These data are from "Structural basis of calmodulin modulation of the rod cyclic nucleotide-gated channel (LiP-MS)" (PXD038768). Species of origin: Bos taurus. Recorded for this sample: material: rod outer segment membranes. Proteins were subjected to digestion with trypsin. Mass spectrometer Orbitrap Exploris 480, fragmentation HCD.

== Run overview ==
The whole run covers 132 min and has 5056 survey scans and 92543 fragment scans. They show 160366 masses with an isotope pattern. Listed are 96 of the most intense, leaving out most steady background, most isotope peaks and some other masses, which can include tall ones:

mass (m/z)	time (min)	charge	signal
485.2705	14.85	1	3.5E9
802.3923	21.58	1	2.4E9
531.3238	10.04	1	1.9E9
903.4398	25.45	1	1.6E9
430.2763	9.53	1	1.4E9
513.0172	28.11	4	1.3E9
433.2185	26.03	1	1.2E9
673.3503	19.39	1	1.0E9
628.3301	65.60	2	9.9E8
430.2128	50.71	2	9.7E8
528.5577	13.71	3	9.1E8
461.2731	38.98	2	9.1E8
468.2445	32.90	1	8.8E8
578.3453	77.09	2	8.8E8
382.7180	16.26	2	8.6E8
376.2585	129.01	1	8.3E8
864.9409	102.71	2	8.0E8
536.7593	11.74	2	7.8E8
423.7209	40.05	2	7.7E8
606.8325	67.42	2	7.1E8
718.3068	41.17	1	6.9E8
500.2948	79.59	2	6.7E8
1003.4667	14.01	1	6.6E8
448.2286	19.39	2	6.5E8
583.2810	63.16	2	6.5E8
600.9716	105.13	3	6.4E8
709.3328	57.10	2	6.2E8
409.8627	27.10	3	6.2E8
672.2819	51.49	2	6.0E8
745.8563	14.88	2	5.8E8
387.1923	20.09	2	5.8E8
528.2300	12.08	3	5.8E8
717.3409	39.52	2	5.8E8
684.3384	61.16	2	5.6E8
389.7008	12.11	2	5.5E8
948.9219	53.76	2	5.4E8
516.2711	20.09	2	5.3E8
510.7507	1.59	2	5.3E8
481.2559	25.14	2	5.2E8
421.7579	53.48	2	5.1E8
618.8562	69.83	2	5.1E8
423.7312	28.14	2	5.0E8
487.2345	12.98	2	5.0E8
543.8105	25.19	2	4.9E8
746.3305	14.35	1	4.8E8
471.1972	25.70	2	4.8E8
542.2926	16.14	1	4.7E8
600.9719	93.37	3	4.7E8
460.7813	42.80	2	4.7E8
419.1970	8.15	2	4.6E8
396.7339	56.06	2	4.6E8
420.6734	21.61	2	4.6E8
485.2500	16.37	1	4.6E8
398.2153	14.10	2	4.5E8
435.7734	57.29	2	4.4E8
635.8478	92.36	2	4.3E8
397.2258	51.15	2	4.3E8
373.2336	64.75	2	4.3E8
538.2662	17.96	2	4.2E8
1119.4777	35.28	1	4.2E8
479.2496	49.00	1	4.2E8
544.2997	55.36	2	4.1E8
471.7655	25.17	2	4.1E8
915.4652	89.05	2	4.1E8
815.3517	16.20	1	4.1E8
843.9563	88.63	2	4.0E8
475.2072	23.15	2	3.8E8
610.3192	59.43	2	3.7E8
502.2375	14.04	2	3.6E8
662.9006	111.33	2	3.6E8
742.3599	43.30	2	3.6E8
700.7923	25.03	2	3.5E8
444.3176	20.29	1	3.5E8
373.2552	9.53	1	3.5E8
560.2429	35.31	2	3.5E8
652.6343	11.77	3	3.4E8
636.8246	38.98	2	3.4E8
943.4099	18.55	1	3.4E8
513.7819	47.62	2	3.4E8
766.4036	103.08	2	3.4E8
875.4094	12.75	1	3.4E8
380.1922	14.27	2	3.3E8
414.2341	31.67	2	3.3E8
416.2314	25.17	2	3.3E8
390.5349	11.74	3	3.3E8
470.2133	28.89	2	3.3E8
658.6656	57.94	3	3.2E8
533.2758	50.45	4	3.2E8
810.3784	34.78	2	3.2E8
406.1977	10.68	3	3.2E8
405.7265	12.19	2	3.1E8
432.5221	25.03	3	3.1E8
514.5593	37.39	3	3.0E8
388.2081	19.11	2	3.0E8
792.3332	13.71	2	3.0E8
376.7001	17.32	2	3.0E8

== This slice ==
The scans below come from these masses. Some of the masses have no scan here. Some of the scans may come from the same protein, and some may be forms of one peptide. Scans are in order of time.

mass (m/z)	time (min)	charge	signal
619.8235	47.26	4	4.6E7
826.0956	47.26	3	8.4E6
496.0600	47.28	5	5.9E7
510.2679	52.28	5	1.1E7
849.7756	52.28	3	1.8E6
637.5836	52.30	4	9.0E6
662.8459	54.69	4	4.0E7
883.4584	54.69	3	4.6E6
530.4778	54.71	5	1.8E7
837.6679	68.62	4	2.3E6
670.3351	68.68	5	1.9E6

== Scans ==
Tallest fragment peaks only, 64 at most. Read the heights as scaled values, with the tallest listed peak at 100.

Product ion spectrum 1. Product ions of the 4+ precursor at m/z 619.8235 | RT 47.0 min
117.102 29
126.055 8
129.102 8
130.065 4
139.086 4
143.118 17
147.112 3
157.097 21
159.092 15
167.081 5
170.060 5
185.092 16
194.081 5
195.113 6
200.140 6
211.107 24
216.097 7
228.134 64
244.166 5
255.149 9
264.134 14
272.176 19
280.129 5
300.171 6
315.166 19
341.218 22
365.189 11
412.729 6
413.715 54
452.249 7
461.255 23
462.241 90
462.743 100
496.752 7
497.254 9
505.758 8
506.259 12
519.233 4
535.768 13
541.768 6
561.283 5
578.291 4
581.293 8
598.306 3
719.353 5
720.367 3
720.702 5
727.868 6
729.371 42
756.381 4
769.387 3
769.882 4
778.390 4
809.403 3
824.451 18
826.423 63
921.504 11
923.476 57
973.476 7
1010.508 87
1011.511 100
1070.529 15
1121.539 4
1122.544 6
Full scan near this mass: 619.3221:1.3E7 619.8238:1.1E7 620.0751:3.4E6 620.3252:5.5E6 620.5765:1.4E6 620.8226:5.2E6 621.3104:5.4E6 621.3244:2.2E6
ID: WLQGAGPHRPAPGETPPEEKPPK
Posterior probability: 0.90
From: Rod outer segment membrane protein 1 (ROM1, P52205)
Peak labels:
y1-H2O	129.102
y1	147.112
imm W	159.092
y2	244.166
a2	272.176
b2	300.171
y3	341.218
y7++	412.729
y8-H2O++	452.249
y8++	461.255
b14-NH3++	719.353
b14++	727.868
b15-H2O++	769.387
b15-NH3++	769.882
b15++	778.390
y7	824.451
y8	921.504
y17-H2O++	923.476

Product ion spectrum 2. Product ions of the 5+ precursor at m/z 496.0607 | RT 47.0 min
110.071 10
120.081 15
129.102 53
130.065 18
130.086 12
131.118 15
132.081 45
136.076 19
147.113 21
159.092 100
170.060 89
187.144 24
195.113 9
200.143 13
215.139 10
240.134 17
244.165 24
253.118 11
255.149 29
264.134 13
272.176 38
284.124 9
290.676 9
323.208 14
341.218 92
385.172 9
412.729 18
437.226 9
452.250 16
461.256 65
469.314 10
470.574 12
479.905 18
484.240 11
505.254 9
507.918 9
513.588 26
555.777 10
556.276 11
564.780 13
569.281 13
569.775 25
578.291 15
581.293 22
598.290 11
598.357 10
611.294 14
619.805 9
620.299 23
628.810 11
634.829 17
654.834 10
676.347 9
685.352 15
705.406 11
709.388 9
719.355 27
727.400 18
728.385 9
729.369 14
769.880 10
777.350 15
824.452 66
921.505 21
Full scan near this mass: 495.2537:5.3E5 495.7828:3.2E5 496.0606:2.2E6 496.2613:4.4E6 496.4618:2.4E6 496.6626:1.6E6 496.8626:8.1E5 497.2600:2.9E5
The same neutral mass as scan 1, in a different charge state and at about the same time. The peaks in common include scan 1's y1, y2, y3, y7, y7++, y8 and y8++.
ID: WLQGAGPHRPAPGETPPEEKPPK
Posterior probability: 0.90
From: Rod outer segment membrane protein 1 (ROM1, P52205)
Peak labels:
imm H	110.071
y1-H2O	129.102
y1-NH3	130.086
y1	147.113
imm W	159.092
int. PP	195.113
y2	244.165
a2	272.176
int. PGE	284.124
y5-H2O++	290.676
y3-H2O	323.208
y3	341.218
int. PGET	385.172
y7++	412.729
y8-H2O++	452.250
y8++	461.256
y4	469.314
int. PEEK	484.240
int. PPEEK	581.293
y5	598.357
b13-NH3++	654.834
y6-H2O	709.388
b14-NH3++	719.355
y6	727.400
y14-H2O++	728.385
b15-NH3++	769.880
y7	824.452
y8	921.505

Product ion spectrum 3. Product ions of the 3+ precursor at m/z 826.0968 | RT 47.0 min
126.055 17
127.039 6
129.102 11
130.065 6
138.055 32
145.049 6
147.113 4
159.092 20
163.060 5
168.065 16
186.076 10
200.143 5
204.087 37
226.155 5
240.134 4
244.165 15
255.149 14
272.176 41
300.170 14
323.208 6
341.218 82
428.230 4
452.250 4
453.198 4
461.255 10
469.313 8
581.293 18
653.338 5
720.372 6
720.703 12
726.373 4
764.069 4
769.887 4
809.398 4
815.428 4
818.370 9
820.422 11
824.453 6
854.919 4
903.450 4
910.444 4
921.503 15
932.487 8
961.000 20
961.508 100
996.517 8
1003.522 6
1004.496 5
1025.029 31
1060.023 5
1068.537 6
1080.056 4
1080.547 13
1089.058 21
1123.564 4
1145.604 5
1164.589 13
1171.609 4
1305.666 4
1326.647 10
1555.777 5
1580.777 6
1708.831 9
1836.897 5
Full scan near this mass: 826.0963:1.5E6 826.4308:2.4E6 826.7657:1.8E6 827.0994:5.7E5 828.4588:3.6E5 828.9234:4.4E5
The same neutral mass as scan 2, in a different charge state and at about the same time. Recurring here: scan 2's y1, y2, y3, y4, y7, y8 and y8++.
ID: WLQGAGPHRPAPGETPPEEKPPK
Posterior probability: 0.99
From: Rod outer segment membrane protein 1 (ROM1, P52205)
Peak labels:
y1-H2O	129.102
y1	147.113
imm W	159.092
y2-H2O	226.155
y2	244.165
a2	272.176
b2	300.170
y3-H2O	323.208
y3	341.218
b3	428.230
y8-H2O++	452.250
int. PPEE	453.198
y8++	461.255
y4	469.313
int. PPEEK	581.293
y12++	653.338
y21+++	726.373
y22+++	764.069
y15++	815.428
parent-NH3+++	820.422
y7	824.453
y8	921.503
y17++	932.487
y18++	961.000
y19++	996.517
b9	1003.522
b19++	1004.496
y20++	1025.029
b20-NH3++	1060.023
b20++	1068.537
y21-H2O++	1080.056
y21-NH3++	1080.547
y21++	1089.058
y22++	1145.604
b11	1171.609
y12	1305.666
b15	1555.777

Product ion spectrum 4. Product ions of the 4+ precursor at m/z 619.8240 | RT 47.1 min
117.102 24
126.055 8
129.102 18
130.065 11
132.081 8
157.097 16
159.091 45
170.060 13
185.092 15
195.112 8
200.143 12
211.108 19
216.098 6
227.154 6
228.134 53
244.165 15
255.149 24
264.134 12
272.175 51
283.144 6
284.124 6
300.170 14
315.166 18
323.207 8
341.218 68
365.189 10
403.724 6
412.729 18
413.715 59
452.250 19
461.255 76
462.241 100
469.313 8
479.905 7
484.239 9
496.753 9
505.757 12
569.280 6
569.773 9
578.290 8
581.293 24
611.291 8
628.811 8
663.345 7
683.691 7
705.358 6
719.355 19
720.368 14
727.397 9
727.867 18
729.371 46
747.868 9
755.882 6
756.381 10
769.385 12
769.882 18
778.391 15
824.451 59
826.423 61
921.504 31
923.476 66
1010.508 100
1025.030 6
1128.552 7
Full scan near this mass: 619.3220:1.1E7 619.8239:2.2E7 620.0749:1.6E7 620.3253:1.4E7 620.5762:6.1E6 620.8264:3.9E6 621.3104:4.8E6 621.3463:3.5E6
Same neutral mass as scan 2, at another charge and at about the same time. The peaks in common include scan 2's y2, y3, y4, y6, y7, y7++, y8 and y8++.
ID: WLQGAGPHRPAPGETPPEEKPPK
Posterior probability: 0.90
From: Rod outer segment membrane protein 1 (ROM1, P52205)
Peak labels:
y1-H2O	129.102
imm W	159.091
int. PP	195.112
y2	244.165
a2	272.175
int. PGE	284.124
b2	300.170
y3-H2O	323.207
y3	341.218
y7-H2O++	403.724
y7++	412.729
y8-H2O++	452.250
y8++	461.255
y4	469.313
int. PEEK	484.239
int. PPEEK	581.293
b13++	663.345
y20+++	683.691
b14-NH3++	719.355
y6	727.397
b14++	727.867
b15-H2O++	769.385
b15-NH3++	769.882
b15++	778.391
y7	824.451
y8	921.504
y17-H2O++	923.476
y20++	1025.030

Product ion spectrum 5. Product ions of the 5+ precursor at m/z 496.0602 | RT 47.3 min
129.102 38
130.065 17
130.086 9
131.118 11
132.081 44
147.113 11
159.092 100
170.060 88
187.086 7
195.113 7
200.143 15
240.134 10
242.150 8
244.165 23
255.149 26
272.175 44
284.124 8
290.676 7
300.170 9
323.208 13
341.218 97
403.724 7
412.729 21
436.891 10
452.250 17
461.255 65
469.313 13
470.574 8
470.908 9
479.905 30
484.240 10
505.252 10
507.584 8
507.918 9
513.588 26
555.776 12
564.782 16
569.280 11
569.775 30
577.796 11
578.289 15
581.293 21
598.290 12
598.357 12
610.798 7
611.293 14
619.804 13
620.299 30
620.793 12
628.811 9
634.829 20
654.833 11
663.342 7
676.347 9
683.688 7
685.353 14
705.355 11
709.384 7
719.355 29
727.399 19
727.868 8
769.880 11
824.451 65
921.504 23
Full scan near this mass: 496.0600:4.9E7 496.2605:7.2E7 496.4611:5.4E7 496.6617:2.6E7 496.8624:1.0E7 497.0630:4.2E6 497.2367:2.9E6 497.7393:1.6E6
The same neutral mass as scan 1, in a different charge state and at about the same time. Shared peaks include that scan's b14++, y1, y2, y3, y7, y7++, y8 and y8++.
ID: WLQGAGPHRPAPGETPPEEKPPK
Posterior probability: 0.99
From: Rod outer segment membrane protein 1 (ROM1, P52205)
Peak labels:
y1-H2O	129.102
y1-NH3	130.086
y1	147.113
imm W	159.092
int. PP	195.113
int. LQ	242.150
y2	244.165
a2	272.175
int. PGE	284.124
y5-H2O++	290.676
b2	300.170
y3-H2O	323.208
y3	341.218
y7-H2O++	403.724
y7++	412.729
y8-H2O++	452.250
y8++	461.255
y4	469.313
int. PEEK	484.240
b11-NH3++	577.796
int. PPEEK	581.293
y5	598.357
b13-NH3++	654.833
b13++	663.342
y20+++	683.688
y6-H2O	709.384
b14-NH3++	719.355
y6	727.399
b14++	727.868
b15-NH3++	769.880
y7	824.451
y8	921.504

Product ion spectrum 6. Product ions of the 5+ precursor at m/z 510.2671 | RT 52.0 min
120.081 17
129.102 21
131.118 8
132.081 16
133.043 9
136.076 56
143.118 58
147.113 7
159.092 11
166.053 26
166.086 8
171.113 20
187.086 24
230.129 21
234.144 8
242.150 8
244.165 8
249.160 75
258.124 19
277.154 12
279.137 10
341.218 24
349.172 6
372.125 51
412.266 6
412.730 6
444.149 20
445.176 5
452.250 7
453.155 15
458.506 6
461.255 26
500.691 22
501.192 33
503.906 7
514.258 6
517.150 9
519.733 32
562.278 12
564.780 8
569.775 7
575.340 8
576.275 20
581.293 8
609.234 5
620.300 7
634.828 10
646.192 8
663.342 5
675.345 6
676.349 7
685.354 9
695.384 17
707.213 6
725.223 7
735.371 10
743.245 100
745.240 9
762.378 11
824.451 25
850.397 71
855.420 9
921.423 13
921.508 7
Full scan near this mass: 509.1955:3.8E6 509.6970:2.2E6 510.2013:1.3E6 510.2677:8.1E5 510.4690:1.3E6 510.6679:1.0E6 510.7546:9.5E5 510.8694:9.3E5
Compared with scan 3, this peptide measures about 71.03 Da heavier. Shared peaks include scan 3's y1, y2, y3, y7, y8 and y8++.
ID: AWLQGAGPHRPAPGETPPEEKPPK
Posterior probability: 0.90
From: Rod outer segment membrane protein 1 (ROM1, P52205)
Peak labels:
y1-H2O	129.102
y1	147.113
imm W	159.092
y3++	171.113
a2	230.129
y2	244.165
b2	258.124
y3	341.218
y7++	412.730
y8-H2O++	452.250
y8++	461.255
y7	824.451
y8	921.508

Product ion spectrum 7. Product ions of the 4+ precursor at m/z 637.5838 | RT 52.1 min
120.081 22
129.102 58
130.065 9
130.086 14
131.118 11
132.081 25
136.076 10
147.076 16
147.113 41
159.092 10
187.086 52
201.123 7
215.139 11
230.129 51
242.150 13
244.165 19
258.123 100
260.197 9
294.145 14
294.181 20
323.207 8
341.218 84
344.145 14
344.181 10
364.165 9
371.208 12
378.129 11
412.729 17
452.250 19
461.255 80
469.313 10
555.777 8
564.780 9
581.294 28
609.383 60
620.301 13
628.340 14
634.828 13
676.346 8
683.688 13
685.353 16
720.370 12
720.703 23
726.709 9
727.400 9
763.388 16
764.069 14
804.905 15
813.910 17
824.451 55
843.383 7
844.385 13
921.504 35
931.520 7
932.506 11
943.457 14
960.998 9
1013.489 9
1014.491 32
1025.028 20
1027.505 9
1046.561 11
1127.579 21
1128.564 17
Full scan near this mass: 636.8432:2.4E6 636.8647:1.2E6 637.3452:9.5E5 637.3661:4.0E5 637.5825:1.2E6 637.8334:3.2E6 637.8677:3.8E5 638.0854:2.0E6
The same neutral mass as scan 6, in a different charge state and at about the same time. Recurring here: scan 6's b2, y1, y2, y3, y7, y7++, y8 and y8++.
ID: AWLQGAGPHRPAPGETPPEEKPPK
Posterior probability: 0.99
From: Rod outer segment membrane protein 1 (ROM1, P52205)
Peak labels:
y1-H2O	129.102
y1-NH3	130.086
y1	147.113
imm W	159.092
a2	230.129
int. LQ	242.150
y2	244.165
b2	258.123
y3-H2O	323.207
y3	341.218
b3	371.208
y7++	412.729
y8-H2O++	452.250
y8++	461.255
y4	469.313
int. PPEEK	581.294
y20+++	683.688
y6	727.400
b15++	763.388
y22+++	764.069
b16-H2O++	804.905
b16++	813.910
y7	824.451
y8	921.504
y18++	960.998
y20++	1025.028

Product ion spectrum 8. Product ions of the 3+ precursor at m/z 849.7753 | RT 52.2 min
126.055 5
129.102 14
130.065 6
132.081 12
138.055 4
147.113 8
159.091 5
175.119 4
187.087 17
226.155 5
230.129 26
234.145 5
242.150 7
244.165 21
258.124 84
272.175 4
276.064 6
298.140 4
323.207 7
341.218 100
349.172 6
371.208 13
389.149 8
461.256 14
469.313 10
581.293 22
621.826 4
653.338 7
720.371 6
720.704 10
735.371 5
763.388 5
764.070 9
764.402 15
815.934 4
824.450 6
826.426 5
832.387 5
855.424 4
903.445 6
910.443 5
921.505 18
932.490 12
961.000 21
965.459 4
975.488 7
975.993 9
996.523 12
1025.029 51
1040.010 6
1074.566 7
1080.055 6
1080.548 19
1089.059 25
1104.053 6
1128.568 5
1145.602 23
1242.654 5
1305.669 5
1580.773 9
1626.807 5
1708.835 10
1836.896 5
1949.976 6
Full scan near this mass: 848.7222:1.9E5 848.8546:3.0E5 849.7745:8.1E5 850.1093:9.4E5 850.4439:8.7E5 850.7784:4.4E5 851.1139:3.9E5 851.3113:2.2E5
The same neutral mass as scan 7, in a different charge state and at about the same time. Shared peaks include that scan's y3, y4, y7, y8, y8++, y18++, y20++ and y22+++.
ID: AWLQGAGPHRPAPGETPPEEKPPK
Posterior probability: 0.99
From: Rod outer segment membrane protein 1 (ROM1, P52205)
Peak labels:
y1-H2O	129.102
y1	147.113
imm W	159.091
y2-H2O	226.155
a2	230.129
int. LQ	242.150
y2	244.165
b2	258.124
y3-H2O	323.207
y3	341.218
b3	371.208
y8++	461.256
y4	469.313
int. PPEEK	581.293
b12++	621.826
y12++	653.338
b15++	763.388
y22+++	764.070
y22+++ iso1	764.402
y7	824.450
y8	921.505
y17++	932.490
y18++	961.000
b19++	975.488
b19++ iso1	975.993
y19++	996.523
y20++	1025.029
b20++	1040.010
b10	1074.566
y21-H2O++	1080.055
y21-NH3++	1080.548
y21++	1089.059
b21++	1104.053
y22++	1145.602
b12	1242.654
y12	1305.669
b16	1626.807
b19	1949.976

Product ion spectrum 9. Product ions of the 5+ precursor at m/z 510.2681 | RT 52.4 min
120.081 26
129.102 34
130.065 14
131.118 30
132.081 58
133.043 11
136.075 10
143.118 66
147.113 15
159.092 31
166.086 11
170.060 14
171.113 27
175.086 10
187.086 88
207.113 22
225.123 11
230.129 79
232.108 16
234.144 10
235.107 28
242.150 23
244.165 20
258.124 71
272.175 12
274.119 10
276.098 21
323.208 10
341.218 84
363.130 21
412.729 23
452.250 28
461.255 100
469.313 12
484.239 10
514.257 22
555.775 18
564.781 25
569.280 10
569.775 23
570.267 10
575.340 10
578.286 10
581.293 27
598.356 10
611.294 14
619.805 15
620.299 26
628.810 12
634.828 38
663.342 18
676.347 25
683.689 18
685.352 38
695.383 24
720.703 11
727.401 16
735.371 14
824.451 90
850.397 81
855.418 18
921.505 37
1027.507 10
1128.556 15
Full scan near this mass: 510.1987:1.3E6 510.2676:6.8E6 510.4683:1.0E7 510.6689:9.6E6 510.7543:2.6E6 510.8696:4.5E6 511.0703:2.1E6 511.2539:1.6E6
The same neutral mass as scan 8, at another charge and at about the same time. The peaks in common include that scan's b2, y1, y2, y3, y4, y7, y8 and y8++.
ID: AWLQGAGPHRPAPGETPPEEKPPK
Posterior probability: 0.90
From: Rod outer segment membrane protein 1 (ROM1, P52205)
Peak labels:
y1-H2O	129.102
y1	147.113
imm W	159.092
y3++	171.113
a2	230.129
y2	244.165
b2	258.124
y3-H2O	323.208
y3	341.218
y7++	412.729
y8-H2O++	452.250
y8++	461.255
y4	469.313
int. PEEK	484.239
int. PPEEK	581.293
y5	598.356
y20+++	683.689
y6	727.401
y7	824.451
y8	921.505

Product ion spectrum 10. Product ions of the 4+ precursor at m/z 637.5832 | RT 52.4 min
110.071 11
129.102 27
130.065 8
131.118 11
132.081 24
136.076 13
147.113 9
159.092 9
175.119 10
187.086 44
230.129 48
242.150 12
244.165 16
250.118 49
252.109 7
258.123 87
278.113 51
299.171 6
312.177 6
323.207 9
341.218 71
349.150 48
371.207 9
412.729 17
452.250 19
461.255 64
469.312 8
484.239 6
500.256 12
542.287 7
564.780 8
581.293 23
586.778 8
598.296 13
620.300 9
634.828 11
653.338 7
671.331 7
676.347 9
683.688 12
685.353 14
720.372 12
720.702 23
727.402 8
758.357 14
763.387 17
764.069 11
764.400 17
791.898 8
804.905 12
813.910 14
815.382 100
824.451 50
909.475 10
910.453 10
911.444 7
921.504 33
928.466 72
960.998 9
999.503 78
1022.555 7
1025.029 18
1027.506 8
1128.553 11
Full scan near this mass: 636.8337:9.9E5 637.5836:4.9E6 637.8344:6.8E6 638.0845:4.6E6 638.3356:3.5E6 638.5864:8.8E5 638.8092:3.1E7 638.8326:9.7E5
Same neutral mass as scan 8, in a different charge state and at about the same time. Shared peaks include scan 8's y4, y7, y8, y8++, y12++, y18++, y20++ and y22+++.
ID: AWLQGAGPHRPAPGETPPEEKPPK
Posterior probability: 0.99
From: Rod outer segment membrane protein 1 (ROM1, P52205)
Peak labels:
imm H	110.071
y1-H2O	129.102
y1	147.113
imm W	159.092
a2	230.129
int. LQ	242.150
y2	244.165
b2	258.123
int. LQG	299.171
y3-H2O	323.207
y3	341.218
b3	371.207
y7++	412.729
y8-H2O++	452.250
y8++	461.255
y4	469.312
int. PEEK	484.239
int. PPEEK	581.293
y12++	653.338
y20+++	683.688
y6	727.402
b15++	763.387
y22+++	764.069
y22+++ iso1	764.400
b16-H2O++	804.905
b16++	813.910
y7	824.451
y8	921.504
y18++	960.998
y9	1022.555
y20++	1025.029

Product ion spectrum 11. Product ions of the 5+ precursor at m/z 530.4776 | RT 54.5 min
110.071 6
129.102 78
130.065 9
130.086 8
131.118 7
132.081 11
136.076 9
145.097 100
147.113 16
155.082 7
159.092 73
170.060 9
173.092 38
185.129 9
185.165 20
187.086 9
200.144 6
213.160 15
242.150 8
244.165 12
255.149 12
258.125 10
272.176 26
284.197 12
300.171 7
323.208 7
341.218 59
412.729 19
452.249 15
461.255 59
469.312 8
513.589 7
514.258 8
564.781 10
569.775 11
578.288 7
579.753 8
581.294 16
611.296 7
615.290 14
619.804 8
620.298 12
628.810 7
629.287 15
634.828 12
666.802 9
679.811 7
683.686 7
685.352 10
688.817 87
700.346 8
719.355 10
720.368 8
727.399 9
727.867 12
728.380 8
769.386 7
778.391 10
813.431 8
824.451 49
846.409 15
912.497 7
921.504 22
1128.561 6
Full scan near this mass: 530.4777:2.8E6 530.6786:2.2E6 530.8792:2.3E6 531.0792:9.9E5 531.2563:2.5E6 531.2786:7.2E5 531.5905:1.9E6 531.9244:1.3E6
Against scan 7, the neutral mass is about 101.05 Da heavier. The peaks in common include scan 7's y3, y4, y6, y7, y7++, y8, y8++ and y20+++.
ID: TAWLQGAGPHRPAPGETPPEEKPPK
Posterior probability: 0.90
From: Rod outer segment membrane protein 1 (ROM1, P52205)
Peak labels:
imm H	110.071
y1-H2O	129.102
y1-NH3	130.086
a2	145.097
y1	147.113
b2-H2O	155.082
imm W	159.092
b2	173.092
int. LQ	242.150
y2	244.165
int. AW	258.125
int. WL-CO	272.176
int. WL	300.171
y3-H2O	323.208
y3	341.218
y7++	412.729
y8-H2O++	452.249
y8++	461.255
y4	469.312
int. PPEEK	581.294
y20+++	683.686
y6	727.399
y7	824.451
y8	921.504

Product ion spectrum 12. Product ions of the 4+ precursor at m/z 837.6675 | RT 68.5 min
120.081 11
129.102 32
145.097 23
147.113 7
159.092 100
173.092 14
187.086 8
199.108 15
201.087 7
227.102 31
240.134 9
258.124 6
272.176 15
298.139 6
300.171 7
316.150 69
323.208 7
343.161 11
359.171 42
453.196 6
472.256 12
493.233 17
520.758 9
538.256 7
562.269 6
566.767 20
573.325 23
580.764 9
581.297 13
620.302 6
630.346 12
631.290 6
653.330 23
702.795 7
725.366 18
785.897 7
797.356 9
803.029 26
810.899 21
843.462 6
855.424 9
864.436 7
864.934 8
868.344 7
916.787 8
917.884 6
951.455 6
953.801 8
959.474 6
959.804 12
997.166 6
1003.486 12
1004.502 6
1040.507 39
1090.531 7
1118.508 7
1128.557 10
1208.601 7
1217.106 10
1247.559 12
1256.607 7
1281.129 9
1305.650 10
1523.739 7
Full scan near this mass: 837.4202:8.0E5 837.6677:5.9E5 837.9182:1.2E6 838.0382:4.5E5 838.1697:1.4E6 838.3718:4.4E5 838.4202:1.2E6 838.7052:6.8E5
Relative to scan 11, this peptide measures about 699.29 Da heavier. The peaks in common include that scan's b2. Shifted by that mass, divided by the ion's charge: scan 11's y3 to 1040.507 (y9 here), y7 to 1523.739 (y13 here), y8++ to 810.899 (y14++ here), y20+++ to 916.787 (y26+++ here).
ID: TAWLQGAGPHRPAPGETPPEEKPPKEC[Carbamidomethyl]LPEA
Posterior probability: 0.90
From: Rod outer segment membrane protein 1 (ROM1, P52205)
Peak labels:
a2	145.097
imm W	159.092
b2	173.092
int. TP	199.108
y2-H2O	201.087
int. PE	227.102
int. AW	258.124
int. WL-CO	272.176
y3-H2O	298.139
int. WL	300.171
y3	316.150
int. KPP	323.208
b3	359.171
int. PPEE	453.196
b4	472.256
y9++	520.758
int. PPEEK	581.297
int. PPKEC[Carbamidomethyl]L	725.366
y14++	810.899
b17-H2O++	855.424
b17++	864.436
b17++ iso1	864.934
y26+++	916.787
y27+++	959.474
y27+++ iso1	959.804
y28+++	997.166
y9	1040.507
b21++	1090.531
y13	1523.739

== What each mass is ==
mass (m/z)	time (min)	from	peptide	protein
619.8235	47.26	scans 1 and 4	WLQGAGPHRPAPGETPPEEKPPK	ROM1
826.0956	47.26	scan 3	WLQGAGPHRPAPGETPPEEKPPK	ROM1
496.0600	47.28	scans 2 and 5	WLQGAGPHRPAPGETPPEEKPPK	ROM1
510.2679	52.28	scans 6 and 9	AWLQGAGPHRPAPGETPPEEKPPK	ROM1
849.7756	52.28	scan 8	AWLQGAGPHRPAPGETPPEEKPPK	ROM1
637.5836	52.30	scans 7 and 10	AWLQGAGPHRPAPGETPPEEKPPK	ROM1
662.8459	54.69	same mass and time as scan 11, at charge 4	TAWLQGAGPHRPAPGETPPEEKPPK	ROM1
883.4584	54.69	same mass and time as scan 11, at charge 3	TAWLQGAGPHRPAPGETPPEEKPPK	ROM1
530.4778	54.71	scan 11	TAWLQGAGPHRPAPGETPPEEKPPK	ROM1
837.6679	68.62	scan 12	TAWLQGAGPHRPAPGETPPEEKPPKEC[Carbamidomethyl]LPEA	ROM1
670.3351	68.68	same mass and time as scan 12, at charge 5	TAWLQGAGPHRPAPGETPPEEKPPKEC[Carbamidomethyl]LPEA	ROM1

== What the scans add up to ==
- Scans 1, 2, 3, 4, 5, 6, 7, 8, 9, 10, 11 and 12: 4 peptides of Rod outer segment membrane protein 1 (ROM1, P52205). These scans cover residues 321-351 of its 351 residues.